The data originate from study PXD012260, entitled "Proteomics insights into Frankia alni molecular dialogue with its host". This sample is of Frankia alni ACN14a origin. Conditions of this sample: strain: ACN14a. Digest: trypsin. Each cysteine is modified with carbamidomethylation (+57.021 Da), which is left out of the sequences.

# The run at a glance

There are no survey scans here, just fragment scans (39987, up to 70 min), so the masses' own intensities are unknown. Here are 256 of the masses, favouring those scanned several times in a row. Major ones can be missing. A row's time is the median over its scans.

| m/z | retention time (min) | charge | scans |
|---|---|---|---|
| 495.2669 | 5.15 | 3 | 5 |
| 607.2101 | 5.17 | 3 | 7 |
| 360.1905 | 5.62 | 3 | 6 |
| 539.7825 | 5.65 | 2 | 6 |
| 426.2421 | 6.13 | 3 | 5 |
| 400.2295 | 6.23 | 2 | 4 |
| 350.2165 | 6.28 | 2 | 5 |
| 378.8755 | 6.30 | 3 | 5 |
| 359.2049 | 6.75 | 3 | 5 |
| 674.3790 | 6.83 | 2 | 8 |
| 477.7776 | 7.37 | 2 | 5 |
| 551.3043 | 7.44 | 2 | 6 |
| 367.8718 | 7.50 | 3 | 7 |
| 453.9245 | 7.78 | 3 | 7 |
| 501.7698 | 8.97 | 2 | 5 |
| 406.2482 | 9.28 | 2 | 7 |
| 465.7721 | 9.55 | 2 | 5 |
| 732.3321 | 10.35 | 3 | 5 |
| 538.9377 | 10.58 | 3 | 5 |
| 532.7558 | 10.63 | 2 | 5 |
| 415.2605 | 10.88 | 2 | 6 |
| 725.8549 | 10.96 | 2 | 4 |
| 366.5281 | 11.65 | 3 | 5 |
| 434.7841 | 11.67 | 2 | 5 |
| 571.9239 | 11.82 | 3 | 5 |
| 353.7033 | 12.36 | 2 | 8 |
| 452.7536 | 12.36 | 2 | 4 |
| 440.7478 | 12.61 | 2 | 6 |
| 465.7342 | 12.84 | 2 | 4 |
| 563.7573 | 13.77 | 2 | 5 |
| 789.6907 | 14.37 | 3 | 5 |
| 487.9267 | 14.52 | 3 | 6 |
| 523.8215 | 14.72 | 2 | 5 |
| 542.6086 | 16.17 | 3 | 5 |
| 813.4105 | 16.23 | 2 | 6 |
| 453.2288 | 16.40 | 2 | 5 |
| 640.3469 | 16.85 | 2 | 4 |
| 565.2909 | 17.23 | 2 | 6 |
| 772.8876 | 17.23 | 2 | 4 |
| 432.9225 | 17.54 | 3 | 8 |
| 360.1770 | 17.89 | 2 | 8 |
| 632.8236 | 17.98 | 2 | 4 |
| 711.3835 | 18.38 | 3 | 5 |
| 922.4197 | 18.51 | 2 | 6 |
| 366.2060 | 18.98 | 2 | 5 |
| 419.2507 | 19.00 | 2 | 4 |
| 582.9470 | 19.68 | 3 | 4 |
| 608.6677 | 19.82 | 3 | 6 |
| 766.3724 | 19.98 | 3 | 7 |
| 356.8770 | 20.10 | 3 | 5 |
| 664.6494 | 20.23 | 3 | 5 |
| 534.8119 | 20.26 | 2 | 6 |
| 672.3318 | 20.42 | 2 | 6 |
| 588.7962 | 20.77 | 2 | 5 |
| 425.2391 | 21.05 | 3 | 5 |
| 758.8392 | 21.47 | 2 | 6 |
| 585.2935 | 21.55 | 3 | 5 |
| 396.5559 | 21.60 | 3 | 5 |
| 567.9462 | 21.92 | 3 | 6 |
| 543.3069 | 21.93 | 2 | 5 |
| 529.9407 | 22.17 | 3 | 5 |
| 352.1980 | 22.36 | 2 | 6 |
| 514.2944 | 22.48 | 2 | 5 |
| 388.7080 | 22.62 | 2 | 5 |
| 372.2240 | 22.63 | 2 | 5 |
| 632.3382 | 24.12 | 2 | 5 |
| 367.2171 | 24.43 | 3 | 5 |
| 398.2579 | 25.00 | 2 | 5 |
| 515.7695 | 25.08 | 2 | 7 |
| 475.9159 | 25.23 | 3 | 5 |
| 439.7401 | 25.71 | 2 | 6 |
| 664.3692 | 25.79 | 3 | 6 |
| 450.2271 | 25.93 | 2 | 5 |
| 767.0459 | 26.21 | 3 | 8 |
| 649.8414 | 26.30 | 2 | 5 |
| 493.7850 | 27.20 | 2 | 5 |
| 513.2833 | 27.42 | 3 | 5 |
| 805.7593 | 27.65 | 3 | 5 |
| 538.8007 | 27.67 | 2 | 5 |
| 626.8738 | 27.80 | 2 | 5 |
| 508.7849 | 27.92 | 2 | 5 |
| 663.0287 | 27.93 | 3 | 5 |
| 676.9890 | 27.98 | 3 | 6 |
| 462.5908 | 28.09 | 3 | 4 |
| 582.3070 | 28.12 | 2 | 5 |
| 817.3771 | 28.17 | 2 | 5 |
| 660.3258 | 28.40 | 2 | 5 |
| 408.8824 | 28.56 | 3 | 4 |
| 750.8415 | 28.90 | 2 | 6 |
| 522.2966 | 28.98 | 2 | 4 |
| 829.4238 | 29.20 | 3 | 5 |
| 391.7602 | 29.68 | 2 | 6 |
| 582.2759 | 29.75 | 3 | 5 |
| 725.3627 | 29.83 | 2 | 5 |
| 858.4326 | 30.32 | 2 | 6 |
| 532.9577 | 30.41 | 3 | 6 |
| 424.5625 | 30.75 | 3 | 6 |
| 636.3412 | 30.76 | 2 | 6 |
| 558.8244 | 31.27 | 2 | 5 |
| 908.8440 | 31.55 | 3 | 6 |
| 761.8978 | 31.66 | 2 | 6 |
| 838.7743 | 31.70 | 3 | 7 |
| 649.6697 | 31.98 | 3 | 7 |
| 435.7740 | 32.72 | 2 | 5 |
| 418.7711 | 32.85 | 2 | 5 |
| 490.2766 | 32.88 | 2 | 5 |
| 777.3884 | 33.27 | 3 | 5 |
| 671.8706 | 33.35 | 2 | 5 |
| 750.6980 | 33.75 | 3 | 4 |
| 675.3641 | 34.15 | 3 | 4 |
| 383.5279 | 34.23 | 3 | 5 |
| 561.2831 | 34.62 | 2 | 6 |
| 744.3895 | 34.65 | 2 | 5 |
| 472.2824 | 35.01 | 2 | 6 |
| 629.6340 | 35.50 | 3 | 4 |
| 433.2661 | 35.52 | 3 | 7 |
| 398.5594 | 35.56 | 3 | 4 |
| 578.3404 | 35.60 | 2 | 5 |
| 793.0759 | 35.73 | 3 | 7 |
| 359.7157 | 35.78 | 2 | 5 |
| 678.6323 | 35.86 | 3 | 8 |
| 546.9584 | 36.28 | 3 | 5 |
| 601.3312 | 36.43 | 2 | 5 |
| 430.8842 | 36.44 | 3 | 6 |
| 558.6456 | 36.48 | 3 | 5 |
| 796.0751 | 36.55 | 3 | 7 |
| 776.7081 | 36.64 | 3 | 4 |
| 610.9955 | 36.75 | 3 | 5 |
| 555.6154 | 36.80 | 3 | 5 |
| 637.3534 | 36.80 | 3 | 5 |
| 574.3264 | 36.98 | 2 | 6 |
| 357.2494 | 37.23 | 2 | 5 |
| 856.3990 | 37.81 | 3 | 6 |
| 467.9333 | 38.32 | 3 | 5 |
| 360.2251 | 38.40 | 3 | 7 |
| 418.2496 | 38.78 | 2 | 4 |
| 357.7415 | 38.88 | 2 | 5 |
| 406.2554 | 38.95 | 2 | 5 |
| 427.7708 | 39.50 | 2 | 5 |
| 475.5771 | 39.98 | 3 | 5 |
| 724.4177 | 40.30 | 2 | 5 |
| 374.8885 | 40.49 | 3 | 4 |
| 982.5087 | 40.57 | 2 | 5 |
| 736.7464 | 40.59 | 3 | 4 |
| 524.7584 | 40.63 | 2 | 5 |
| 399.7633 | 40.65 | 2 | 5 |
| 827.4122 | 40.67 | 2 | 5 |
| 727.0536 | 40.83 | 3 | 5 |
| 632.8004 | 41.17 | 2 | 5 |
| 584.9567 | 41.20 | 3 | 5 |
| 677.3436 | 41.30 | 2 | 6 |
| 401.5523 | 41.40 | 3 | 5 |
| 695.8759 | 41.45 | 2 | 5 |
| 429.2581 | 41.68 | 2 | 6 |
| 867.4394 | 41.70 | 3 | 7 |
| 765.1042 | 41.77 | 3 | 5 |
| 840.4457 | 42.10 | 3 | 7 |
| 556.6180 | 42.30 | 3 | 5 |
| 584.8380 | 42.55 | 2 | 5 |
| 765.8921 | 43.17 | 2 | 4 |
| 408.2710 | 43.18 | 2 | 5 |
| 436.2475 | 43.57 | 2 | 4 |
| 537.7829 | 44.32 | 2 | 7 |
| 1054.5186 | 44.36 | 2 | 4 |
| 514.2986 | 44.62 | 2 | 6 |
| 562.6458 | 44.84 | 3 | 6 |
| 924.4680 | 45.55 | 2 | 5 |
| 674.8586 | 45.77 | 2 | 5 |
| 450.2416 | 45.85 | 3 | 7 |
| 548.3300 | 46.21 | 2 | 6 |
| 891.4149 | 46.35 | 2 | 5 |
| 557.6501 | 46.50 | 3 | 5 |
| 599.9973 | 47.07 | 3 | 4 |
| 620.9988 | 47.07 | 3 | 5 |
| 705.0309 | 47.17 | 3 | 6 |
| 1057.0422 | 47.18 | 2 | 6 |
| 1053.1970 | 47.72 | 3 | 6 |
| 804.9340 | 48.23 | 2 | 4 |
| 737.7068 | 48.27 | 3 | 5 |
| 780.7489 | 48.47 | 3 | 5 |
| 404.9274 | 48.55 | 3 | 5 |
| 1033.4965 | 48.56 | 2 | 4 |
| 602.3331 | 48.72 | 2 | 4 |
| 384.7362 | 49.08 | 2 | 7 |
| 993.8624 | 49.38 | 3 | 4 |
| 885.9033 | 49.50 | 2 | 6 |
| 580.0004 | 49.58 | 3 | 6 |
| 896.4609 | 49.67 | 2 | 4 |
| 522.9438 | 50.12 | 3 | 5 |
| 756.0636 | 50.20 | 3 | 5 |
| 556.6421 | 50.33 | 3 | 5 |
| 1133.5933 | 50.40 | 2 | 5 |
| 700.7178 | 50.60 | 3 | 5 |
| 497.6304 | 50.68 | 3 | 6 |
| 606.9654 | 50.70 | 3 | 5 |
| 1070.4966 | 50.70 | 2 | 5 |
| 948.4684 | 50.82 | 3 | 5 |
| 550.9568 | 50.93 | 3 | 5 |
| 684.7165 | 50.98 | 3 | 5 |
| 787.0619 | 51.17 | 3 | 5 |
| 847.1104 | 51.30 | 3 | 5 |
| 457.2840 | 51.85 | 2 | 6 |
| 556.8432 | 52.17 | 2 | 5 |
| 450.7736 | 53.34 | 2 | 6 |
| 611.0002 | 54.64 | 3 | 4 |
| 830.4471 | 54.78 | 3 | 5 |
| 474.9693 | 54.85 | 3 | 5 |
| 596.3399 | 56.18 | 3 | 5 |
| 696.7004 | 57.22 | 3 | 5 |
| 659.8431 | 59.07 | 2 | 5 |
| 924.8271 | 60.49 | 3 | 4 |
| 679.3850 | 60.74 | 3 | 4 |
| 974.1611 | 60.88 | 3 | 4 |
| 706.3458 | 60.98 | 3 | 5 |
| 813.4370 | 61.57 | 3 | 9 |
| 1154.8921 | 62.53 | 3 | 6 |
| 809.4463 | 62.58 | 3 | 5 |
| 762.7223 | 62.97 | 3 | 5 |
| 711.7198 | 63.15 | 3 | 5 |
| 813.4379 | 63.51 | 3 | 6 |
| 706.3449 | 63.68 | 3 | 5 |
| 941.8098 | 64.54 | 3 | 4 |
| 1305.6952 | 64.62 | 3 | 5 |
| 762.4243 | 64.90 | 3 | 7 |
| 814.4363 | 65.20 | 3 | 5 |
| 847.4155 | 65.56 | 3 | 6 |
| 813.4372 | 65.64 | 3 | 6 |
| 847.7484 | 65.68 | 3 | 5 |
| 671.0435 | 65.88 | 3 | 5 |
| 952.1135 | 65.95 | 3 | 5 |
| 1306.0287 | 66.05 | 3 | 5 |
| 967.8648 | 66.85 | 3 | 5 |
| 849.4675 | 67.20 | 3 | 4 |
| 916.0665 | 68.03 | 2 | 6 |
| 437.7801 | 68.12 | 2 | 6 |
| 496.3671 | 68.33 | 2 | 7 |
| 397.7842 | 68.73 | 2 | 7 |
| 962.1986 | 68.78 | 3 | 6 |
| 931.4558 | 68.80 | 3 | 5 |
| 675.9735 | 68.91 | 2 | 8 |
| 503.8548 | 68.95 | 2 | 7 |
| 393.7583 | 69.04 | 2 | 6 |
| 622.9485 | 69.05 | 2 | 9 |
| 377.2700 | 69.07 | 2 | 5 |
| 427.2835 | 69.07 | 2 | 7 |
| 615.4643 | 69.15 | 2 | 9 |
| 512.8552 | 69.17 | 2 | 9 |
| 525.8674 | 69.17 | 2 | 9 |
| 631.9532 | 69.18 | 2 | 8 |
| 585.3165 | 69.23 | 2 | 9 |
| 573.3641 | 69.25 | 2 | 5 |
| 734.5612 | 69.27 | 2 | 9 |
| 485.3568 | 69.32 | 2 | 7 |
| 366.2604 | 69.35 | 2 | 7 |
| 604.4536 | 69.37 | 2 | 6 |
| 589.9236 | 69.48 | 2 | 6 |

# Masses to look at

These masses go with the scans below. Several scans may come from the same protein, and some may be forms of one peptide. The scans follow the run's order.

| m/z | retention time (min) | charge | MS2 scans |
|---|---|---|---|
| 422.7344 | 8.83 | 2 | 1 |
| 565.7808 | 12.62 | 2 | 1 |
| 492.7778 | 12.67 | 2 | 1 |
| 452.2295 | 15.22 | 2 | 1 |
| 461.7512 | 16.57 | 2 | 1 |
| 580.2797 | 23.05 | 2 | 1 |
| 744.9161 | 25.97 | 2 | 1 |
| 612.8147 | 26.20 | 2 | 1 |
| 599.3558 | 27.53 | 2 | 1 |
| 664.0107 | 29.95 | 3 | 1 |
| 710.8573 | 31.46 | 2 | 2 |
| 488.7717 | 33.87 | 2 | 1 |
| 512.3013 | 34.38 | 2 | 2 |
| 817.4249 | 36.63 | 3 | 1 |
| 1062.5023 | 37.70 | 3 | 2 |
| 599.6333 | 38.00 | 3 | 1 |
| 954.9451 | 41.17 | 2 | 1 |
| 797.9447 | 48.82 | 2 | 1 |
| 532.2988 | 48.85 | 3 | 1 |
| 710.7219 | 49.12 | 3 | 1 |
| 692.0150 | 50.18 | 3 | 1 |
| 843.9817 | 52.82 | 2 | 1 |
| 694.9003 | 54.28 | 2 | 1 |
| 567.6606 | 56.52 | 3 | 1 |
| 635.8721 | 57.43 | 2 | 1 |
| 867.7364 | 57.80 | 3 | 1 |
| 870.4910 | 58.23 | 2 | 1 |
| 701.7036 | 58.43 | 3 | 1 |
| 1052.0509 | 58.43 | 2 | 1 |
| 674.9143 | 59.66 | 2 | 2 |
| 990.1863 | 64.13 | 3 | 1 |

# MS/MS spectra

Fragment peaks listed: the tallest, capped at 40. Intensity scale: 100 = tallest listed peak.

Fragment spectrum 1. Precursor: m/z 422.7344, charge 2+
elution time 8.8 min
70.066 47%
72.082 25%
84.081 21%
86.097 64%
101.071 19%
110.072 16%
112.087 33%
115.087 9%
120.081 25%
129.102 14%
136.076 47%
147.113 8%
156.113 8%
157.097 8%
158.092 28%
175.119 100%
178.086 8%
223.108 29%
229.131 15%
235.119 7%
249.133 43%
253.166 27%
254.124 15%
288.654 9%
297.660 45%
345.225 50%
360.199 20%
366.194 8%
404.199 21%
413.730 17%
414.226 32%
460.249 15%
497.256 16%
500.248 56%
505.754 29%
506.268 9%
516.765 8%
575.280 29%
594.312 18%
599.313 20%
Shortlist:
  IRDDVAR [very high]
Source protein: Transcriptional regulator (GntR-family) (FRAAL0177, Q0RU87)
Peak annotations: 72.082 = immonium V, 86.097 = immonium L/I, 112.087 = immonium R-NH3, 158.092 = y1-NH3, 175.119 = y1, 229.131 = y2-NH3, 253.166 = b2-NH3, 345.225 = y3, 366.194 = y6++, 413.730 = parent-H2O++, 414.226 = parent-NH3++, 460.249 = y4, 500.248 = b4, 575.280 = y5, 599.313 = b5

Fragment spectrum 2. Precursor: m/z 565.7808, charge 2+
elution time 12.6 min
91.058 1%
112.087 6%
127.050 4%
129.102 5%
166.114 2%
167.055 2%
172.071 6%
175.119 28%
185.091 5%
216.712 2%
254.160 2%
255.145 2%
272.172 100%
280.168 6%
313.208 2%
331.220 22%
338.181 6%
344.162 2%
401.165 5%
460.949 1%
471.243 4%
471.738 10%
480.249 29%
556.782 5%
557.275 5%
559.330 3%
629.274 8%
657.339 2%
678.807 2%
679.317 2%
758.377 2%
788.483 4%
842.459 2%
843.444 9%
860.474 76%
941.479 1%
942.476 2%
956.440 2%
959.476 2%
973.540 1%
Shortlist:
  GNPSTDLDRR [high]
Source protein: PLD phosphodiesterase domain-containing protein (FRAAL1744, Q0RPY2)
Peak annotations: 112.087 = immonium R-NH3, 172.071 = b2, 175.119 = y1, 313.208 = y2-H2O, 331.220 = y2, 401.165 = int. PSTD, 471.243 = y8-H2O++, 471.738 = y8-NH3++, 480.249 = y8++, 556.782 = parent-H2O++, 557.275 = parent-NH3++, 559.330 = y4, 629.274 = int. PSTDLD, 657.339 = y5-NH3, 758.377 = y6-NH3, 941.479 = y8-H2O, 942.476 = y8-NH3, 956.440 = b9, 959.476 = y8

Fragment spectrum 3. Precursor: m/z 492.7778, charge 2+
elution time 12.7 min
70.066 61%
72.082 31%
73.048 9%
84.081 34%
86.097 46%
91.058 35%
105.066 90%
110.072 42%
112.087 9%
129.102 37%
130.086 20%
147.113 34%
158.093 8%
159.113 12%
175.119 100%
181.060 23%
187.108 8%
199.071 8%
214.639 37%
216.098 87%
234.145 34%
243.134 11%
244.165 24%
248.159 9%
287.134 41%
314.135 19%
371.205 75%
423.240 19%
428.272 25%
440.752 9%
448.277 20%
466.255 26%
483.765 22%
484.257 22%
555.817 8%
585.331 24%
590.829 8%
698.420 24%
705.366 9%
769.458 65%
Shortlist:
  SQALHTLSK [very high]
Source protein: HEAT repeat domain-containing protein (FRAAL3314, Q0RKK0)
Peak annotations: 84.081 = immonium K-NH3, 86.097 = immonium L/I, 110.072 = immonium H, 129.102 = y1-H2O, 130.086 = y1-NH3, 147.113 = y1, 199.071 = b2-NH3, 216.098 = b2, 234.145 = y2, 287.134 = b3, 440.752 = y8-NH3++, 448.277 = y4, 585.331 = y5, 698.420 = y6, 769.458 = y7

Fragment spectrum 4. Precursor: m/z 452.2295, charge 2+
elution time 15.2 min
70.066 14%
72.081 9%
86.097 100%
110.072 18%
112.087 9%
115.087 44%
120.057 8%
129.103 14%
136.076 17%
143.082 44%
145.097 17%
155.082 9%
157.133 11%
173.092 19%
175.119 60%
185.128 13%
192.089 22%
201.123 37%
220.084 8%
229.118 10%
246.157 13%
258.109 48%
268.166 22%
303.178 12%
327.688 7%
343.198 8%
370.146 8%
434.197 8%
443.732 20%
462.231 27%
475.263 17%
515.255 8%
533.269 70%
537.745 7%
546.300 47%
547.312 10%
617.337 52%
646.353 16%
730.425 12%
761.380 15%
Shortlist:
  AADIASAER [very high]
Source protein: TIR domain-containing protein (FRAAL0107, Q0RUF2)
Peak annotations: 86.097 = immonium L/I, 112.087 = immonium R-NH3, 115.087 = a2, 143.082 = b2, 157.133 = int. IA-CO, 175.119 = y1, 185.128 = int. IA, 201.123 = int. DI-CO, 229.118 = int. DI, 258.109 = b3, 343.198 = int. IASA, 462.231 = y4, 515.255 = y5-H2O, 533.269 = y5, 646.353 = y6, 761.380 = y7
Another precursor seems to contribute: ATLAATAQR [z=2] - 173.092 = b2, 303.178 = y2, 475.263 = y4, 546.300 = y5, 617.337 = y6, 730.425 = y7

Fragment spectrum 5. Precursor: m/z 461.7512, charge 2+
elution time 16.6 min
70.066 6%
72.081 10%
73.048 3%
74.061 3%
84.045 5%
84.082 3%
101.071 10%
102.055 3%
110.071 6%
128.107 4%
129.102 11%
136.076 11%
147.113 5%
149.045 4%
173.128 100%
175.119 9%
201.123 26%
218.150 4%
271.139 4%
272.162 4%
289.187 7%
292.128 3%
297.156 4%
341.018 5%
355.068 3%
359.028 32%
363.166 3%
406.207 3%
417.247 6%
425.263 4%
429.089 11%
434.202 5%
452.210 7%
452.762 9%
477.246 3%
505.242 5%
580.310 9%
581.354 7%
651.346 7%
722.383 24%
Shortlist:
  TVAAYGAAAK [very high]
Source protein: NDP-hexose 3-C-methyltransferase protein (FRAAL6253, Q0RCE9)
Peak annotations: 72.081 = immonium V, 74.061 = a1, 84.082 = immonium K-NH3, 129.102 = y1-H2O, 136.076 = immonium Y, 147.113 = y1, 173.128 = a2, 201.123 = b2, 218.150 = y2, 271.139 = int. GAAA, 272.162 = b3, 289.187 = y3, 292.128 = int. AYG, 363.166 = int. AAYG, 417.247 = y5, 580.310 = y6, 651.346 = y7, 722.383 = y8

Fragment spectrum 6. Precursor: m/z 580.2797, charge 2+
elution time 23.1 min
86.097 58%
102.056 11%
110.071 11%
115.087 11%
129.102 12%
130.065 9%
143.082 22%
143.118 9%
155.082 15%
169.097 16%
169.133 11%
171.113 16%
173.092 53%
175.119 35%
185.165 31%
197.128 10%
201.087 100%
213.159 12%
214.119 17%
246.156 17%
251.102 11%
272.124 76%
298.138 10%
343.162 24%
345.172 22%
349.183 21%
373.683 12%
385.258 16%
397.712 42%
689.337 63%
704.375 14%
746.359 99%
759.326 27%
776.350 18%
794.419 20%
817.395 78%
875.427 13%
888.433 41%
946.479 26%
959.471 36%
Shortlist:
  AEAAAGPGWSSR [very high]
Source protein: CRISPR-associated protein (FRAAL0453, Q0RTH0)
Peak annotations: 102.056 = immonium E, 115.087 = int. AA-CO, 143.082 = int. AA, 155.082 = int. GP, 173.092 = a2, 175.119 = y1, 201.087 = b2, 214.119 = int. AAA, 272.124 = b3, 343.162 = b4, 345.172 = y6++, 349.183 = y3, 373.683 = y7++, 689.337 = y6, 746.359 = y7, 817.395 = y8, 888.433 = y9, 959.471 = y10

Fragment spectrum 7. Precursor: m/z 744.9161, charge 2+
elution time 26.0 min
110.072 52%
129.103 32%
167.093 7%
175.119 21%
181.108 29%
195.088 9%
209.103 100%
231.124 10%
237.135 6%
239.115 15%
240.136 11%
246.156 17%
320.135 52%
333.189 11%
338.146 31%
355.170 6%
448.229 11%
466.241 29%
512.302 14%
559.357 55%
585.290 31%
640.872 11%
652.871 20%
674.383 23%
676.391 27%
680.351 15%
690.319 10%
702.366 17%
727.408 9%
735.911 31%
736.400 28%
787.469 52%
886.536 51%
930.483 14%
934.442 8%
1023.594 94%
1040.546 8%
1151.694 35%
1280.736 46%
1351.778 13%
Shortlist:
  HAEKHVIDLIASR [very high]
Source protein: NDP-hexose 3-C-methyltransferase protein (FRAAL6253, Q0RCE9)
Peak annotations: 110.072 = immonium H, 175.119 = y1, 181.108 = a2, 209.103 = b2, 237.135 = int. HV, 320.135 = b3-H2O, 333.189 = y3, 338.146 = b3, 448.229 = b4-H2O, 466.241 = b4, 512.302 = y9++, 559.357 = y5, 585.290 = b5-H2O, 640.872 = y11++, 674.383 = y6, 676.391 = y12++, 702.366 = b6, 735.911 = parent-H2O++, 736.400 = parent-NH3++, 787.469 = y7, 886.536 = y8, 930.483 = b8, 1023.594 = y9, 1151.694 = y10, 1280.736 = y11, 1351.778 = y12

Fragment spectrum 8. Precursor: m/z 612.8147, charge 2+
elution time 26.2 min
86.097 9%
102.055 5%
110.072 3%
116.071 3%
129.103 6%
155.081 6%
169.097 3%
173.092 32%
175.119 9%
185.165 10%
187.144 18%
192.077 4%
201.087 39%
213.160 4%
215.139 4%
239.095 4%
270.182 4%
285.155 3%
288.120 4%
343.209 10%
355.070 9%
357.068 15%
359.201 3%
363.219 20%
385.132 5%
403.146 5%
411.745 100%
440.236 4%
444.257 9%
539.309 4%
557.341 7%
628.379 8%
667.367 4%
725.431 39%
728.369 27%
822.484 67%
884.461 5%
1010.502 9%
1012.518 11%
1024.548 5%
Shortlist:
  AESDPPALTPAR [very high]
Source protein: CRISPR-associated protein (FRAAL0453, Q0RTH0)
Peak annotations: 86.097 = immonium L/I, 102.055 = immonium E, 169.097 = int. PA, 173.092 = a2, 175.119 = y1, 201.087 = b2, 288.120 = b3, 343.209 = y3, 363.219 = y7++, 385.132 = b4-H2O, 403.146 = b4, 411.745 = y8++, 444.257 = y4, 557.341 = y5, 628.379 = y6, 725.431 = y7, 822.484 = y8, 1024.548 = y10
Another precursor seems to contribute: TIDDLQVAGHR [z=2] - 215.139 = b2, 440.236 = y4, 539.309 = y5, 667.367 = y6, 1010.502 = y9

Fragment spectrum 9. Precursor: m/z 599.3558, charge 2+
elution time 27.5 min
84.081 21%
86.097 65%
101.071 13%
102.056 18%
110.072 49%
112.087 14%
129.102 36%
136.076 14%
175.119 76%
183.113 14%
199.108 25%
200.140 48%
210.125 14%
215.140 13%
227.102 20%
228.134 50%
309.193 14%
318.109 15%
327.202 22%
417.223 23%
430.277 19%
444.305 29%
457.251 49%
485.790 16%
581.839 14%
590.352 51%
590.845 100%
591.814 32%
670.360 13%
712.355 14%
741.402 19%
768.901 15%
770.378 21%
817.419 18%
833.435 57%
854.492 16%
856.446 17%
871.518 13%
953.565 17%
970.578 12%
Shortlist:
  QVVLAAGDRLR [high]
Source protein: CRISPR-associated protein (FRAAL0453, Q0RTH0)
Peak annotations: 86.097 = immonium L/I, 101.071 = a1, 112.087 = immonium R-NH3, 175.119 = y1, 200.140 = a2, 210.125 = b2-H2O, 228.134 = b2, 309.193 = b3-H2O, 327.202 = b3, 444.305 = y3, 485.790 = y9++, 590.352 = parent-H2O++, 590.845 = parent-NH3++, 670.360 = y6-NH3, 741.402 = y7-NH3, 854.492 = y8-NH3, 871.518 = y8, 970.578 = y9

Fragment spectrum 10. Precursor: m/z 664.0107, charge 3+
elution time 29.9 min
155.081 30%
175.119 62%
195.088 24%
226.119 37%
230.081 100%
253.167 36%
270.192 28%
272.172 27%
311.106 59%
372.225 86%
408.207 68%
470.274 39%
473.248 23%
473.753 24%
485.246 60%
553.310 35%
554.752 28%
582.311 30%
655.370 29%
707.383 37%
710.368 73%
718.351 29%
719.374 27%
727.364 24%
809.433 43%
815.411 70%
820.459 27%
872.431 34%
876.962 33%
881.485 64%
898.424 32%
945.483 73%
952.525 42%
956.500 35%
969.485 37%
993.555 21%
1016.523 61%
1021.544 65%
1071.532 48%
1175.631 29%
Shortlist:
  IRPGEPGLGSGPGPGGTMPAGK [high]
Source protein: Transcriptional regulator (GntR-family) (FRAAL0177, Q0RU87)
Peak annotations: 155.081 = int. PG, 175.119 = b3-H2O++, 226.119 = int. PAG, 253.167 = b2-NH3, 270.192 = b2, 372.225 = y4, 408.207 = y9++, 473.753 = b10-H2O++, 485.246 = y11++, 553.310 = b5, 707.383 = b7, 718.351 = y8, 815.411 = y9, 820.459 = b8, 872.431 = y10, 969.485 = y11, 993.555 = a11, 1021.544 = b11, 1175.631 = b13

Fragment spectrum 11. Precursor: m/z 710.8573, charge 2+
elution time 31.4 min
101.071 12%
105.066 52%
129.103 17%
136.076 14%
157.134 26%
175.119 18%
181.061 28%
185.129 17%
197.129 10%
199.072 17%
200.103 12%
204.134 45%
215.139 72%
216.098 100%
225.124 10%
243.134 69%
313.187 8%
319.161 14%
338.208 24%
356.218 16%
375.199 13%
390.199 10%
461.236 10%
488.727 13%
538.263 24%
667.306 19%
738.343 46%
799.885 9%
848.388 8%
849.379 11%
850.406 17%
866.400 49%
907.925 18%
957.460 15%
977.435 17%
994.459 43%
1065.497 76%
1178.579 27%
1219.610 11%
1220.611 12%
Shortlist:
  EIIAQQAEYAER [very high]
Source protein: NDP-hexose 3-C-methyltransferase protein (FRAAL6253, Q0RCE9)
Peak annotations: 101.071 = immonium Q, 136.076 = immonium Y, 157.134 = int. IA-CO, 175.119 = y1, 185.129 = int. IA, 200.103 = int. AQ, 215.139 = a2, 225.124 = b2-H2O, 243.134 = b2, 313.187 = int. IAQ, 338.208 = b3-H2O, 356.218 = b3, 375.199 = y3, 488.727 = y8-H2O++, 538.263 = y4, 667.306 = y5, 738.343 = y6, 848.388 = y7-H2O, 849.379 = y7-NH3, 866.400 = y7, 977.435 = y8-NH3, 994.459 = y8, 1065.497 = y9, 1178.579 = y10
Another precursor seems to contribute: SQVDTSYQGSPDRFVAADGK [z=3] - 204.134 = y2, 216.098 = b2, 319.161 = y3, 390.199 = y4, 461.236 = y5, 1219.610 = y12

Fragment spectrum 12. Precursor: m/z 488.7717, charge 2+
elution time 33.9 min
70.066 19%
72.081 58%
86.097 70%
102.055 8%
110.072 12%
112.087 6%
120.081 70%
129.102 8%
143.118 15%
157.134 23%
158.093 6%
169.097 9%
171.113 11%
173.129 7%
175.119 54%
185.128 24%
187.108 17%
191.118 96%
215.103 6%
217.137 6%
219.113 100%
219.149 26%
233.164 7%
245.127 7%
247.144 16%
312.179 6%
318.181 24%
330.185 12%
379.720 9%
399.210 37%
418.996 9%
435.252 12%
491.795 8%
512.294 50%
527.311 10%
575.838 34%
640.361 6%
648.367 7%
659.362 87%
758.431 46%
Shortlist:
  AFVFISHR [very high]
Source protein: TIR domain-containing protein (FRAAL0107, Q0RUF2)
Peak annotations: 72.081 = immonium V, 86.097 = immonium L/I, 110.072 = immonium H, 112.087 = immonium R-NH3, 120.081 = immonium F, 158.093 = y1-NH3, 175.119 = y1, 191.118 = a2, 219.113 = b2, 219.149 = int. FV-CO, 247.144 = int. FV, 312.179 = y2, 318.181 = b3, 330.185 = y5++, 379.720 = y6++, 399.210 = y3, 512.294 = y4, 659.362 = y5, 758.431 = y6

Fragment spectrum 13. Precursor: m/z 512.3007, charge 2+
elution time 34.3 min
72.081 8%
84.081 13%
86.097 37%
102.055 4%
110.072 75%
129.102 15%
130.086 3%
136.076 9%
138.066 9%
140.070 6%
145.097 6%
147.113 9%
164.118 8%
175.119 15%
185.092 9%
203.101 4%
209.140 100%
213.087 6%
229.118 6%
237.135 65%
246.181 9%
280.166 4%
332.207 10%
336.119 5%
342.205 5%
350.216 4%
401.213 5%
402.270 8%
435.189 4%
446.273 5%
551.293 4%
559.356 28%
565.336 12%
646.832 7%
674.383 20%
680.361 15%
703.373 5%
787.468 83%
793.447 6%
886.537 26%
Relative to scan 7, this peptide measures about 465.23 Da lighter. Shared peaks include scan 7's y1, y5, y6, y7 and y8. Moved by the same mass: that scan's b6 to 237.135 (b2 here).
Shortlist:
  HVIDLIASR [very high]
Source protein: NDP-hexose 3-C-methyltransferase protein (FRAAL6253, Q0RCE9)
Peak annotations: 72.081 = immonium V, 86.097 = immonium L/I, 110.072 = immonium H, 175.119 = y1, 209.140 = a2, 229.118 = int. ID, 237.135 = b2, 332.207 = b3-H2O, 342.205 = int. IDL, 350.216 = b3, 446.273 = y4, 559.356 = y5, 674.383 = y6, 787.468 = y7, 886.537 = y8
Another precursor seems to contribute: ETLDYGVVK [z=2] - 147.113 = y1, 246.181 = y2, 402.270 = y4, 565.336 = y5, 680.361 = y6, 793.447 = y7

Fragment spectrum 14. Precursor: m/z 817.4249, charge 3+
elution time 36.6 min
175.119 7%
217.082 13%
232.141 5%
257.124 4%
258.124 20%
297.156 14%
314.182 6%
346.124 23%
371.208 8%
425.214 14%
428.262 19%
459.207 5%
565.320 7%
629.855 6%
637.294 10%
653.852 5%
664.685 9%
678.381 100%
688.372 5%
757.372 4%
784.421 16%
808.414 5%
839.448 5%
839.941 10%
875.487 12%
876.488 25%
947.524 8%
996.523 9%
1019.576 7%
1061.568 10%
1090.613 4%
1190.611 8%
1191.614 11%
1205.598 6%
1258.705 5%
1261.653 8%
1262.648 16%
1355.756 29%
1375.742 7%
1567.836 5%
Shortlist:
  TDELPAQQPDPPAAGPHNVQVLR [high]
Source protein: PLD phosphodiesterase domain-containing protein (FRAAL1744, Q0RPY2)
Peak annotations: 175.119 = y1, 217.082 = b2, 257.124 = int. QQ, 297.156 = int. PAQ, 346.124 = b3, 425.214 = int. PAQQ, 459.207 = b4, 629.855 = y12++, 637.294 = int. PAQQPD, 678.381 = y13++, 784.421 = y15++, 839.448 = y16-H2O++, 839.941 = y16-NH3++, 996.523 = y19++, 1019.576 = y9, 1090.613 = y10, 1258.705 = y12, 1355.756 = y13, 1567.836 = y15
Another precursor seems to contribute: AWLAENAPNVHPVGR [z=2] - 232.141 = y2, 258.124 = b2, 371.208 = b3, 428.262 = y4, 565.320 = y5, 875.487 = y8

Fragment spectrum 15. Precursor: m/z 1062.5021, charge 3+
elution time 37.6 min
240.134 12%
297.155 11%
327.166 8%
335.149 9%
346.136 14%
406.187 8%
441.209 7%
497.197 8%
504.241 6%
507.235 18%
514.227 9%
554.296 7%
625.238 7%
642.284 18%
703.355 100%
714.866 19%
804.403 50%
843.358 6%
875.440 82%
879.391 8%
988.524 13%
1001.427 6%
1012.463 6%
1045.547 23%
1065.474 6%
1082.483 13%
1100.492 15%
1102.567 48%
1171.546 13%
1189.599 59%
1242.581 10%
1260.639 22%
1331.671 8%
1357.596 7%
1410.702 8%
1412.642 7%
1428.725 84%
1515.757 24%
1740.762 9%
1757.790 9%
Shortlist:
  SSGNPAQGGSGTVAADANQSPAASGGIATPVTACR [very high]
Source protein: NDP-hexose 3-C-methyltransferase protein (FRAAL6253, Q0RCE9)
Peak annotations: 240.134 = int. PAA, 297.155 = int. PAQ, 327.166 = int. SPAA, 335.149 = y2, 346.136 = b4, 406.187 = y3, 441.209 = int. PAASGG, 497.197 = b6-NH3, 507.235 = y4, 514.227 = b6, 642.284 = b7, 703.355 = y6, 714.866 = y15++, 804.403 = y7, 843.358 = b10, 875.440 = y8, 988.524 = y9, 1001.427 = b12, 1045.547 = y10, 1082.483 = b13-H2O, 1100.492 = b13, 1102.567 = y11, 1189.599 = y12, 1242.581 = b15, 1260.639 = y13, 1331.671 = y14, 1357.596 = b16, 1428.725 = y15, 1515.757 = y16

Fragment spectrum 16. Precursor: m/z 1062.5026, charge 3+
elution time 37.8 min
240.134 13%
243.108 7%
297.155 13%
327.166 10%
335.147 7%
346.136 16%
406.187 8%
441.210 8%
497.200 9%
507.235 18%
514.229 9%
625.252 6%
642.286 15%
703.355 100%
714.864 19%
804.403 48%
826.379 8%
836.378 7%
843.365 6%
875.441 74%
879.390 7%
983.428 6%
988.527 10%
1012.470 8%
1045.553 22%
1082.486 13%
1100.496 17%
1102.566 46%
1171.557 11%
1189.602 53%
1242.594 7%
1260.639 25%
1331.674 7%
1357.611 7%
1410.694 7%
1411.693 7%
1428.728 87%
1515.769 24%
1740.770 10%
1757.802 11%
The same precursor as scan 15 and at about the same time. The peaks in common include scan 15's y10, y11, y12, y13, y14, y15, y15++ and y16.
Shortlist:
  SSGNPAQGGSGTVAADANQSPAASGGIATPVTACR [very high]
Source protein: NDP-hexose 3-C-methyltransferase protein (FRAAL6253, Q0RCE9)
Peak annotations: 240.134 = int. PAA, 243.108 = int. NQ, 297.155 = int. PAQ, 327.166 = int. SPAA, 335.147 = y2, 346.136 = b4, 406.187 = y3, 441.210 = int. PAASGG, 497.200 = b6-NH3, 507.235 = y4, 514.229 = b6, 625.252 = b7-NH3, 642.286 = b7, 703.355 = y6, 714.864 = y15++, 804.403 = y7, 843.365 = b10, 875.441 = y8, 983.428 = b12-H2O, 988.527 = y9, 1045.553 = y10, 1082.486 = b13-H2O, 1100.496 = b13, 1102.566 = y11, 1189.602 = y12, 1260.639 = y13, 1331.674 = y14, 1357.611 = b16, 1411.693 = y15-NH3, 1428.728 = y15, 1515.769 = y16

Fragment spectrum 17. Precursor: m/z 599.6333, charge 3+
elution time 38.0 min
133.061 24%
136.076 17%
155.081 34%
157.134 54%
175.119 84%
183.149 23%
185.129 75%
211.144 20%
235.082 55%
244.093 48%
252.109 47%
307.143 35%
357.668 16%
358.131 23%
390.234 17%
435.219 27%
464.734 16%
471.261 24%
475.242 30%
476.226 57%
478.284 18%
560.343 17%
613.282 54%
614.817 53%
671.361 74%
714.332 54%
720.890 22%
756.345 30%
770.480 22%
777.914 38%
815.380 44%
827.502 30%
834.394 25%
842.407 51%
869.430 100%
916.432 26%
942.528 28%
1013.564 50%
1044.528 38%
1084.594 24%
Shortlist:
  LGGRPCLDLTTHWDR [very high]
Source protein: TIR domain-containing protein (FRAAL0107, Q0RUF2)
Peak annotations: 175.119 = y1, 307.143 = y4++, 357.668 = y5++, 435.219 = b8++, 464.734 = y7++, 476.226 = y3, 613.282 = y4, 714.332 = y5, 815.380 = y6, 842.407 = y14++, 869.430 = b8

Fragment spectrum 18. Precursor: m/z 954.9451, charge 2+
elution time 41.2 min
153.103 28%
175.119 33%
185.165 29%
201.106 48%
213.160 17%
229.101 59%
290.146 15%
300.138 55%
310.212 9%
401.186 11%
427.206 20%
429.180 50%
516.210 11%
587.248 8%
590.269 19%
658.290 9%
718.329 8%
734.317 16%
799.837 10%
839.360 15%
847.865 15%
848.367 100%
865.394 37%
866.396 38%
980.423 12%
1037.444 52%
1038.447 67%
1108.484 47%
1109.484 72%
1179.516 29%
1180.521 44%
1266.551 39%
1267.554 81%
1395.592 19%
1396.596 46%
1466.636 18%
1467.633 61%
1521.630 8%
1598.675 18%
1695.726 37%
Shortlist: no reliable match

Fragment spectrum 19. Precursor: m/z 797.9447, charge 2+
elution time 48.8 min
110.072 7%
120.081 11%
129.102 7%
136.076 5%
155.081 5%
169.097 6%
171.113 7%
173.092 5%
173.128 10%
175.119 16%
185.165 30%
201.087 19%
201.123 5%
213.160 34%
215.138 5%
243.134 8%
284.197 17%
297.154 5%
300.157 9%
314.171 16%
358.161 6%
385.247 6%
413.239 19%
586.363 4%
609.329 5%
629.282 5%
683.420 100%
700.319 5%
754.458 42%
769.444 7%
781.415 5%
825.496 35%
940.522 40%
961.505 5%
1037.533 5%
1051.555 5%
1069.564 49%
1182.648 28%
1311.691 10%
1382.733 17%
Shortlist:
  LVAELEDAAPGGVVVR [very high]
Source protein: CRISPR-associated protein (FRAAL0453, Q0RTH0)
Peak annotations: 155.081 = int. PG, 169.097 = int. AP, 171.113 = int. VA, 173.092 = int. AE-CO, 175.119 = y1, 185.165 = a2, 201.087 = int. AE, 213.160 = b2, 215.138 = int. EL-CO, 243.134 = int. EL, 284.197 = b3, 297.154 = int. AAPG, 300.157 = int. VAE, 314.171 = int. AEL, 358.161 = int. LED, 385.247 = a4, 413.239 = b4, 586.363 = y6, 683.420 = y7, 754.458 = y8, 825.496 = y9, 940.522 = y10, 1051.555 = y11-H2O, 1069.564 = y11, 1182.648 = y12, 1311.691 = y13, 1382.733 = y14

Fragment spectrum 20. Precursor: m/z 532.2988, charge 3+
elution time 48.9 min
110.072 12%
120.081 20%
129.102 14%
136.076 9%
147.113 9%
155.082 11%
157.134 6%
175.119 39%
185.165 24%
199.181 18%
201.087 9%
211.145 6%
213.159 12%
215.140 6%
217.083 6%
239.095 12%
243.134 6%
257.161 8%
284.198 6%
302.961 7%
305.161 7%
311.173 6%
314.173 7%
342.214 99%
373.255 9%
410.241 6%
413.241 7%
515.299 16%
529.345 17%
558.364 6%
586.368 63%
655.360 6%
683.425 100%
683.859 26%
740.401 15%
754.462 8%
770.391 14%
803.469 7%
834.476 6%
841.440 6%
Same neutral mass as scan 19, in a different charge state and at about the same time. Shared peaks include scan 19's b2, b3, b4, y1, y6, y7 and y8.
Shortlist:
  LVAELEDAAPGGVVVR [very high]
Source protein: CRISPR-associated protein (FRAAL0453, Q0RTH0)
Peak annotations: 155.082 = int. PG, 175.119 = y1, 185.165 = a2, 201.087 = int. AE, 213.159 = b2, 215.140 = int. EL-CO, 243.134 = int. EL, 257.161 = y2-NH3, 284.198 = b3, 311.173 = int. PGGV, 314.173 = int. AEL, 342.214 = y7++, 373.255 = y3, 410.241 = int. PGGVV, 413.241 = b4, 529.345 = y5, 586.368 = y6, 655.360 = b6, 683.425 = y7, 754.462 = y8, 770.391 = b7, 841.440 = b8

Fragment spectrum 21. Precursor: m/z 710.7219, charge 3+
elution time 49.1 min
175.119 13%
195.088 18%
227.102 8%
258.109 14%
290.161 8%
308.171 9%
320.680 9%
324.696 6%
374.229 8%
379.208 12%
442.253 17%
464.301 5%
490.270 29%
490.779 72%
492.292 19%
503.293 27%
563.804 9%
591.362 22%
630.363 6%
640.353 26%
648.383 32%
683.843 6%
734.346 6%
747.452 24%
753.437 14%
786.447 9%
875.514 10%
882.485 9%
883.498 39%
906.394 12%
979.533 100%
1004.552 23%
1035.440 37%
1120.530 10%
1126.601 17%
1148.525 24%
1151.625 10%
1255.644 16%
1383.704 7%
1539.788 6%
Shortlist:
  HGLALVGVQEFPELHGGTLR [very high]
Source protein: NDP-hexose 3-C-methyltransferase protein (FRAAL6253, Q0RCE9)
Peak annotations: 175.119 = y1, 195.088 = b2, 227.102 = int. PE, 258.109 = int. QE, 290.161 = b3-H2O, 308.171 = b3, 320.680 = y6++, 324.696 = b7++, 374.229 = b8++, 379.208 = b4, 464.301 = a5, 490.270 = y9++, 492.292 = b5, 503.293 = y5, 563.804 = y10++, 591.362 = b6, 640.353 = y6, 648.383 = b7, 683.843 = y12-NH3++, 747.452 = b8, 753.437 = y7, 875.514 = b9, 882.485 = y8, 979.533 = y9, 1004.552 = b10, 1126.601 = y10, 1151.625 = b11, 1255.644 = y11, 1383.704 = y12, 1539.788 = y14
Another precursor seems to contribute: VFSREDGDELPPGVNELVR [z=3] - 734.346 = b6, 786.447 = y7, 883.498 = y8, 906.394 = b8, 1035.440 = b9, 1148.525 = b10

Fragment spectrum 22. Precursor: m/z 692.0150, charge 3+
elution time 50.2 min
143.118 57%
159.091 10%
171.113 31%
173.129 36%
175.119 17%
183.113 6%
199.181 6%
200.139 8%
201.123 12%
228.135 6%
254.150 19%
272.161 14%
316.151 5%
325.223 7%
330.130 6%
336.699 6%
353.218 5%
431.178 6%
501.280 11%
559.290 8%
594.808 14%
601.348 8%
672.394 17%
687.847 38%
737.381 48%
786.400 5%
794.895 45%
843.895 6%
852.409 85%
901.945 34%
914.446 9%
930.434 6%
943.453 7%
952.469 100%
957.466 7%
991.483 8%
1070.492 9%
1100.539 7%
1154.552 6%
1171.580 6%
Shortlist:
  AVTVDDVWASVGSDNLNRR [very high]
Source protein: PLD phosphodiesterase domain-containing protein (FRAAL1744, Q0RPY2)
Peak annotations: 143.118 = a2, 159.091 = immonium W, 171.113 = b2, 173.129 = int. VT-CO, 175.119 = y1, 183.113 = int. VT-H2O, 200.139 = int. NL-CO, 201.123 = int. VT, 228.135 = int. NL, 254.150 = b3-H2O, 272.161 = b3, 316.151 = int. TVD, 330.130 = int. VDD, 336.699 = y5++, 353.218 = b4-H2O, 431.178 = int. TVDD, 559.290 = y10++, 594.808 = y11++, 672.394 = y5, 687.847 = y12++, 737.381 = y13++, 794.895 = y14++, 843.895 = y15-NH3++, 852.409 = y15++, 901.945 = y16++, 914.446 = y8-NH3, 943.453 = y17-H2O++, 952.469 = y17++, 957.466 = b9, 1100.539 = y10-NH3, 1171.580 = y11-NH3

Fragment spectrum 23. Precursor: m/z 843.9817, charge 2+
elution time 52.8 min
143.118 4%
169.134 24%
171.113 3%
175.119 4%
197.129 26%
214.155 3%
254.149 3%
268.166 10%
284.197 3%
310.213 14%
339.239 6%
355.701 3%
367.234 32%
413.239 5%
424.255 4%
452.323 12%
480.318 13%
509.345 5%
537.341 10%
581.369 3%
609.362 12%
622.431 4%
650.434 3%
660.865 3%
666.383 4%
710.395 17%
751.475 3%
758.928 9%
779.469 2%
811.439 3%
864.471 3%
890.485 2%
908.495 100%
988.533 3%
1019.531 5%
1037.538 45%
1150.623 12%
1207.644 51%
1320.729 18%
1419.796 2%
Shortlist:
  GIPVLGIEPTPGPAAAAR [very high]
Source protein: NDP-hexose 3-C-methyltransferase protein (FRAAL6253, Q0RCE9)
Peak annotations: 143.118 = a2, 169.134 = int. PV-CO, 171.113 = b2, 175.119 = y1, 197.129 = int. PV, 268.166 = b3, 284.197 = int. LGI, 310.213 = int. IPV, 339.239 = a4, 367.234 = b4, 413.239 = int. LGIE, 452.323 = a5, 480.318 = b5, 509.345 = a6, 537.341 = b6, 609.362 = int. PVLGIE, 660.865 = y14++, 710.395 = y8, 751.475 = a8, 758.928 = y16++, 779.469 = b8, 811.439 = y9, 890.485 = y10-H2O, 908.495 = y10, 1019.531 = y11-H2O, 1037.538 = y11, 1150.623 = y12, 1207.644 = y13, 1320.729 = y14, 1419.796 = y15

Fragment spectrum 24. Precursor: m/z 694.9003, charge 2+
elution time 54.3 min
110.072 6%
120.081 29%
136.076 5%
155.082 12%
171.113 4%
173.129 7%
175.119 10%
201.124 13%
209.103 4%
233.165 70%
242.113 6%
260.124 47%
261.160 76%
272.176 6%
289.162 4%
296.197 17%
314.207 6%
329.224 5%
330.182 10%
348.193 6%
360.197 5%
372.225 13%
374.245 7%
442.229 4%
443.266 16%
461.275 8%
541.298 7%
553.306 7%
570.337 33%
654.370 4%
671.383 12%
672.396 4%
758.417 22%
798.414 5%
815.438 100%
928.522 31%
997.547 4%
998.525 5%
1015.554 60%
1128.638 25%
Shortlist:
  LFLSLGSTPIANR [very high]
Source protein: NDP-hexose 3-C-methyltransferase protein (FRAAL6253, Q0RCE9)
Peak annotations: 120.081 = immonium F, 171.113 = int. LG, 173.129 = int. LS-CO, 175.119 = y1, 201.124 = int. LS, 233.165 = a2, 261.160 = b2, 289.162 = y2, 296.197 = int. LSL-H2O, 314.207 = int. LSL, 330.182 = int. FLS-H2O, 348.193 = int. FLS, 360.197 = y3, 374.245 = b3, 443.266 = b4-H2O, 461.275 = b4, 553.306 = y5-NH3, 570.337 = y5, 671.383 = y6, 758.417 = y7, 798.414 = y8-NH3, 815.438 = y8, 928.522 = y9, 997.547 = y10-H2O, 998.525 = y10-NH3, 1015.554 = y10, 1128.638 = y11

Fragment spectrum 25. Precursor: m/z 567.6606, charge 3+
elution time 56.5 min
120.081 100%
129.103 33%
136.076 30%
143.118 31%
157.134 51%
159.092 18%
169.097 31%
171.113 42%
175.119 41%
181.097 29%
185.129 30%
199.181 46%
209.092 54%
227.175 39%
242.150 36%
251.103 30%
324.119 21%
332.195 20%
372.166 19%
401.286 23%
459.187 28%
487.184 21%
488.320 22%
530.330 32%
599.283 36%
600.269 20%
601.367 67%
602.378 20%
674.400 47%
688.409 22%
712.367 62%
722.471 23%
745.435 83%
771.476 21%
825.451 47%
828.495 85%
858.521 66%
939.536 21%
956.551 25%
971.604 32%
Shortlist:
  QPDYLLLLAWNVKK [high]
Source protein: NDP-hexose 3-C-methyltransferase protein (FRAAL6253, Q0RCE9)
Peak annotations: 129.103 = y1-H2O, 136.076 = immonium Y, 157.134 = int. LA-CO, 159.092 = immonium W, 185.129 = int. LA, 199.181 = int. LL-CO, 209.092 = b2-NH3, 227.175 = int. LL, 324.119 = b3-NH3, 372.166 = int. AWN, 487.184 = b4-NH3, 488.320 = y4, 599.283 = b5-H2O, 600.269 = b5-NH3, 674.400 = y5, 712.367 = b6-H2O, 745.435 = y6, 825.451 = b7-H2O, 858.521 = y7, 956.551 = b8, 971.604 = y8

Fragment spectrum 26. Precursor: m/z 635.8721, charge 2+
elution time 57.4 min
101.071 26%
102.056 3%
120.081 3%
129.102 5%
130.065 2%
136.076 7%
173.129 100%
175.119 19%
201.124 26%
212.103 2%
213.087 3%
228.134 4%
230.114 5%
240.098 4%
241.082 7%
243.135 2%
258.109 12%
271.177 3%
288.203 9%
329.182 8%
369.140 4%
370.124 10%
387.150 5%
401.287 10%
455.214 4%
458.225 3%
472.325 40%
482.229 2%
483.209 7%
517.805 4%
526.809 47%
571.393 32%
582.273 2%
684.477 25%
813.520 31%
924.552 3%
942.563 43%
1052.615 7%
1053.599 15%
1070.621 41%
Shortlist:
  TVQEELVALLR [very high]
Source protein: NDP-hexose 3-C-methyltransferase protein (FRAAL6253, Q0RCE9)
Peak annotations: 101.071 = immonium Q, 102.056 = immonium E, 173.129 = a2, 175.119 = y1, 201.124 = b2, 228.134 = int. VQ, 230.114 = int. QE-CO, 240.098 = int. QE-H2O, 243.135 = int. EL, 258.109 = int. QE, 271.177 = y2-NH3, 288.203 = y2, 329.182 = b3, 369.140 = int. QEE-H2O, 387.150 = int. QEE, 401.287 = y3, 458.225 = b4, 472.325 = y4, 526.809 = y9-H2O++, 571.393 = y5, 684.477 = y6, 813.520 = y7, 924.552 = y8-H2O, 942.563 = y8, 1052.615 = y9-H2O, 1053.599 = y9-NH3, 1070.621 = y9

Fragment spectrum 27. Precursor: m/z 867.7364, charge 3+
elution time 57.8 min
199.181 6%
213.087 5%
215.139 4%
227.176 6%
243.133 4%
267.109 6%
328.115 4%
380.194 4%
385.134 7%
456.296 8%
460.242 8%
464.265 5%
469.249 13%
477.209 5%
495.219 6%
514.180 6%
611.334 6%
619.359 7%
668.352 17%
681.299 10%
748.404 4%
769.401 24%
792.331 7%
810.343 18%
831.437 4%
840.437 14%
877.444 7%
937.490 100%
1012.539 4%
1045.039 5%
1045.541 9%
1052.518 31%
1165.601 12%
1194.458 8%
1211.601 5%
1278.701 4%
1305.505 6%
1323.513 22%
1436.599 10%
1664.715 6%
Shortlist:
  EHLDWEGPDDELLDPATGFAAFR [very high]
Source protein: PLD phosphodiesterase domain-containing protein (FRAAL1744, Q0RPY2)
Peak annotations: 199.181 = int. LL-CO, 213.087 = int. PD, 215.139 = int. EL-CO, 227.176 = int. LL, 243.133 = int. EL, 267.109 = b2, 328.115 = int. PDD, 380.194 = b3, 385.134 = int. GPDD, 460.242 = y9-H2O++, 464.265 = y4, 469.249 = y9++, 477.209 = b4-H2O, 495.219 = b4, 611.334 = y5, 668.352 = y6, 681.299 = b5, 769.401 = y7, 792.331 = b6-H2O, 810.343 = b6, 840.437 = y8, 937.490 = y9, 1052.518 = y10, 1165.601 = y11, 1305.505 = b11-H2O, 1323.513 = b11, 1436.599 = b12, 1664.715 = b14

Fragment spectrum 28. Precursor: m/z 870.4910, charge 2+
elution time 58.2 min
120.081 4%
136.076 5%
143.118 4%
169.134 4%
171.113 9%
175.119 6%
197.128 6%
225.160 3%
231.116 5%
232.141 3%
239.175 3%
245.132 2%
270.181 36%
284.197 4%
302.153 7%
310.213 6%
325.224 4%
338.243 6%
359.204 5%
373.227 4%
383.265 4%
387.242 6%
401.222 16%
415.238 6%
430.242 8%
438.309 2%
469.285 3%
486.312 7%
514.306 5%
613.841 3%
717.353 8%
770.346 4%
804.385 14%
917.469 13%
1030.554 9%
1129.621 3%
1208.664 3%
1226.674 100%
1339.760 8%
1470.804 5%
Shortlist:
  GIVMLPVILSGTEAPSR [very high]
Source protein: TIR domain-containing protein (FRAAL0107, Q0RUF2)
Peak annotations: 143.118 = a2, 169.134 = int. PV-CO, 171.113 = b2, 175.119 = y1, 197.128 = int. PV, 231.116 = int. VM, 245.132 = int. ML, 270.181 = b3, 310.213 = int. LPV, 359.204 = y3, 373.227 = a4, 401.222 = b4, 430.242 = y4, 486.312 = a5, 514.306 = b5, 613.841 = y12++, 717.353 = y7, 804.385 = y8, 917.469 = y9, 1030.554 = y10, 1129.621 = y11, 1208.664 = y12-H2O, 1226.674 = y12, 1339.760 = y13, 1470.804 = y14

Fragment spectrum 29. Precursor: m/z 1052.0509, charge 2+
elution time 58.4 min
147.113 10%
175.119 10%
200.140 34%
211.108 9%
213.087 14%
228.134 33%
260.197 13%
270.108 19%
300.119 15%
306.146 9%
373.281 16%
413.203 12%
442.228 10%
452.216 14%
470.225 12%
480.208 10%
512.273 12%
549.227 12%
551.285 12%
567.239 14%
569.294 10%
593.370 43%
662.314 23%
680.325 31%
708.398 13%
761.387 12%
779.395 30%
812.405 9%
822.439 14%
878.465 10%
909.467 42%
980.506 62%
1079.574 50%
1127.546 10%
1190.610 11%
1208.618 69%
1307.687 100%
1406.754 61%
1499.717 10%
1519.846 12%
Shortlist:
  NLGPDSLVVEVASNDGYLLK [very high]
Source protein: NDP-hexose 3-C-methyltransferase protein (FRAAL6253, Q0RCE9)
Peak annotations: 147.113 = y1, 200.140 = a2, 211.108 = b2-NH3, 213.087 = int. PD, 228.134 = b2, 260.197 = y2, 270.108 = int. GPD, 300.119 = int. PDS, 373.281 = y3, 413.203 = int. PDSL, 480.208 = b5-NH3, 512.273 = int. PDSLV, 567.239 = b6-NH3, 593.370 = y5, 680.325 = b7-NH3, 708.398 = y6, 779.395 = b8-NH3, 822.439 = y7, 878.465 = b9-NH3, 909.467 = y8, 980.506 = y9, 1079.574 = y10, 1190.610 = y11-H2O, 1208.618 = y11, 1307.687 = y12, 1406.754 = y13, 1519.846 = y14

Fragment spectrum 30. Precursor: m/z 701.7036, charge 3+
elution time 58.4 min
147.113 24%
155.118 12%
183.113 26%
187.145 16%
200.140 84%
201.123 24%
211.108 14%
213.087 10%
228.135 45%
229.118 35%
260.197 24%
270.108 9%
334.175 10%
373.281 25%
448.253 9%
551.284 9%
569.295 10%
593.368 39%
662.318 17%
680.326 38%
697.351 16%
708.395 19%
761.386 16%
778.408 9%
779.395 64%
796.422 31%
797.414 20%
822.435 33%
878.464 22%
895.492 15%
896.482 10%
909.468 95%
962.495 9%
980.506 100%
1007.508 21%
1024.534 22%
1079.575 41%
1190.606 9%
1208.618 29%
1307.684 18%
Same neutral mass as scan 29, at another charge and at about the same time. The peaks in common include that scan's y5, y6, y7, y8, y9, y10, y11 and y12.
Shortlist:
  NLGPDSLVVEVASNDGYLLK [very high]
Source protein: NDP-hexose 3-C-methyltransferase protein (FRAAL6253, Q0RCE9)
Peak annotations: 147.113 = y1, 183.113 = int. SL-H2O, 187.145 = y3++, 200.140 = a2, 201.123 = int. SL, 211.108 = b2-NH3, 213.087 = int. PD, 228.135 = b2, 229.118 = int. VE, 260.197 = y2, 270.108 = int. GPD, 334.175 = int. GYL, 373.281 = y3, 593.368 = y5, 680.326 = b7-NH3, 697.351 = b7, 708.395 = y6, 778.408 = b8-H2O, 779.395 = b8-NH3, 796.422 = b8, 822.435 = y7, 878.464 = b9-NH3, 895.492 = b9, 909.468 = y8, 962.495 = y9-H2O, 980.506 = y9, 1007.508 = b10-NH3, 1024.534 = b10, 1079.575 = y10, 1190.606 = y11-H2O, 1208.618 = y11, 1307.684 = y12

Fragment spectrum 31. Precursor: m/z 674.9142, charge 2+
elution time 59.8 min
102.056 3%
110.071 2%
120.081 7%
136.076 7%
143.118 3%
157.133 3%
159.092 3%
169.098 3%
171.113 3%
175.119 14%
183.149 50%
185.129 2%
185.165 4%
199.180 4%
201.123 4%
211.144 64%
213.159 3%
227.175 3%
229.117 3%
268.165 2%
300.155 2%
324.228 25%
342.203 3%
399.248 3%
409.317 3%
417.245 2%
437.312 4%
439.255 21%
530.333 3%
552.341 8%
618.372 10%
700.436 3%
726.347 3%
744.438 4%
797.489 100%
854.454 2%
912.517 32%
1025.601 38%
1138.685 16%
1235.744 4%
Shortlist:
  LPILDPAVLLER [very high]
Source protein: NDP-hexose 3-C-methyltransferase protein (FRAAL6253, Q0RCE9)
Peak annotations: 102.056 = immonium E, 143.118 = int. AV-CO, 169.098 = int. PA, 171.113 = int. AV, 175.119 = y1, 183.149 = a2, 185.165 = int. VL-CO, 199.180 = int. IL-CO, 201.123 = int. LD-CO, 211.144 = b2, 213.159 = int. VL, 227.175 = int. IL, 229.117 = int. LD, 268.165 = int. PAV, 324.228 = b3, 342.203 = int. ILD, 399.248 = y7++, 409.317 = a4, 417.245 = y3, 437.312 = b4, 439.255 = int. PILD, 530.333 = y4, 552.341 = b5, 618.372 = y11++, 700.436 = y6, 797.489 = y7, 912.517 = y8, 1025.601 = y9, 1138.685 = y10, 1235.744 = y11

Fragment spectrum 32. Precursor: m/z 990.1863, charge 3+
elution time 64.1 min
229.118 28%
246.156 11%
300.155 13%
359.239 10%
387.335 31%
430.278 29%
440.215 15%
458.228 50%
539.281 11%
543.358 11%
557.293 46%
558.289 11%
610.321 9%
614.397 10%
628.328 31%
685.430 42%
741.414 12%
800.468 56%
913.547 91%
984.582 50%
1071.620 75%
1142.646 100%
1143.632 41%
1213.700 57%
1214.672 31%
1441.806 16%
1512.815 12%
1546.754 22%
Shortlist:
  DLTGAVALDDATAELADLAASALDAALAIAR [very high]
Source protein: Bifunctional glutamine synthetase adenylyltransferase/adenylyl-removing enzyme (glnE, Q0RFE1)
Peak annotations: 229.118 = b2, 246.156 = y2, 300.155 = int. ALD, 359.239 = y3, 430.278 = y4, 440.215 = b5-H2O, 458.228 = b5, 539.281 = b6-H2O, 543.358 = y5, 557.293 = b6, 610.321 = b7-H2O, 614.397 = y6, 628.328 = b7, 685.430 = y7, 741.414 = b8, 800.468 = y8, 913.547 = y9, 984.582 = y10, 1071.620 = y11, 1142.646 = y12, 1213.700 = y13, 1441.806 = y15, 1512.815 = y16

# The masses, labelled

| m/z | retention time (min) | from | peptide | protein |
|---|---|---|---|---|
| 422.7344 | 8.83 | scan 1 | IRDDVAR | Transcriptional regulator (GntR-family) (Q0RU87) |
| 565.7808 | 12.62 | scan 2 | GNPSTDLDRR | PLD phosphodiesterase domain-containing protein (Q0RPY2) |
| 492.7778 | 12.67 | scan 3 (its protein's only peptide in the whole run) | SQALHTLSK | HEAT repeat domain-containing protein (Q0RKK0) (rests on one peptide) |
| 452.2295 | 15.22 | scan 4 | AADIASAER | TIR domain-containing protein (Q0RUF2) |
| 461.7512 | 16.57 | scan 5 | TVAAYGAAAK | NDP-hexose 3-C-methyltransferase protein (Q0RCE9) |
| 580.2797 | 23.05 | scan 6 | AEAAAGPGWSSR | CRISPR-associated protein (Q0RTH0) |
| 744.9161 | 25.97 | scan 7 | HAEKHVIDLIASR | NDP-hexose 3-C-methyltransferase protein (Q0RCE9) |
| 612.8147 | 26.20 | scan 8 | AESDPPALTPAR | CRISPR-associated protein (Q0RTH0) |
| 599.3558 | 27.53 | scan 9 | QVVLAAGDRLR | CRISPR-associated protein (Q0RTH0) |
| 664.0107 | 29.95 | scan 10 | IRPGEPGLGSGPGPGGTMPAGK | Transcriptional regulator (GntR-family) (Q0RU87) |
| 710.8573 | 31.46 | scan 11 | EIIAQQAEYAER | NDP-hexose 3-C-methyltransferase protein (Q0RCE9) |
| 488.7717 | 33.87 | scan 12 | AFVFISHR | TIR domain-containing protein (Q0RUF2) |
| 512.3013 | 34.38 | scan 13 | HVIDLIASR | NDP-hexose 3-C-methyltransferase protein (Q0RCE9) |
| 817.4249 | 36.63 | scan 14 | TDELPAQQPDPPAAGPHNVQVLR | PLD phosphodiesterase domain-containing protein (Q0RPY2) |
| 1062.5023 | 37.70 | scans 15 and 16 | SSGNPAQGGSGTVAADANQSPAASGGIATPVTACR | NDP-hexose 3-C-methyltransferase protein (Q0RCE9) |
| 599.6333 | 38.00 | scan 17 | LGGRPCLDLTTHWDR | TIR domain-containing protein (Q0RUF2) |
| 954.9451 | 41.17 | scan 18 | unknown | - |
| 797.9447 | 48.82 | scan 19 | LVAELEDAAPGGVVVR | CRISPR-associated protein (Q0RTH0) |
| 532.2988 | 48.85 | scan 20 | LVAELEDAAPGGVVVR | CRISPR-associated protein (Q0RTH0) |
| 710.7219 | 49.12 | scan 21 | HGLALVGVQEFPELHGGTLR | NDP-hexose 3-C-methyltransferase protein (Q0RCE9) |
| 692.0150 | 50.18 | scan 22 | AVTVDDVWASVGSDNLNRR | PLD phosphodiesterase domain-containing protein (Q0RPY2) |
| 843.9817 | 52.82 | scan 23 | GIPVLGIEPTPGPAAAAR | NDP-hexose 3-C-methyltransferase protein (Q0RCE9) |
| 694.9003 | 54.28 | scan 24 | LFLSLGSTPIANR | NDP-hexose 3-C-methyltransferase protein (Q0RCE9) |
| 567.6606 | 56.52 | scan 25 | QPDYLLLLAWNVKK | NDP-hexose 3-C-methyltransferase protein (Q0RCE9) |
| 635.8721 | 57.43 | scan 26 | TVQEELVALLR | NDP-hexose 3-C-methyltransferase protein (Q0RCE9) |
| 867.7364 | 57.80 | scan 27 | EHLDWEGPDDELLDPATGFAAFR | PLD phosphodiesterase domain-containing protein (Q0RPY2) |
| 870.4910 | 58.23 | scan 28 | GIVMLPVILSGTEAPSR | TIR domain-containing protein (Q0RUF2) |
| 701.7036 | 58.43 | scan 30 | NLGPDSLVVEVASNDGYLLK | NDP-hexose 3-C-methyltransferase protein (Q0RCE9) |
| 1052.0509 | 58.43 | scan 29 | NLGPDSLVVEVASNDGYLLK | NDP-hexose 3-C-methyltransferase protein (Q0RCE9) |
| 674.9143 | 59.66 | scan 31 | LPILDPAVLLER | NDP-hexose 3-C-methyltransferase protein (Q0RCE9) |
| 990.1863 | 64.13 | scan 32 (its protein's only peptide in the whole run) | DLTGAVALDDATAELADLAASALDAALAIAR | glnE (rests on one peptide) |

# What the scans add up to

- Scans 1 and 10: 2 peptides of Transcriptional regulator (GntR-family) (FRAAL0177, Q0RU87). These scans cover residues 316-337 and 346-352 of its 567 residues.
- Scans 2, 14, 22 and 27: 4 peptides of PLD phosphodiesterase domain-containing protein (FRAAL1744, Q0RPY2). These scans cover residues 54-63, 284-306, 426-444 and 490-512 of its 574 residues.
- Scans 4, 12, 17 and 28: 4 peptides of TIR domain-containing protein (FRAAL0107, Q0RUF2). These scans cover residues 2-18 and 87-118 of its 128 residues.
- Scans 5, 7, 11, 13, 15, 16, 21, 23, 24, 25, 26, 29, 30 and 31: 12 peptides of NDP-hexose 3-C-methyltransferase protein (FRAAL6253, Q0RCE9). These scans cover residues 2-36, 45-57, 113-145, 151-168, 265-284, 326-336, 344-353 and 388-425 of its 439 residues.
- Scans 6, 8, 9, 19 and 20: 4 peptides of CRISPR-associated protein (FRAAL0453, Q0RTH0). These scans cover residues 89-100, 177-188 and 206-232 of its 490 residues.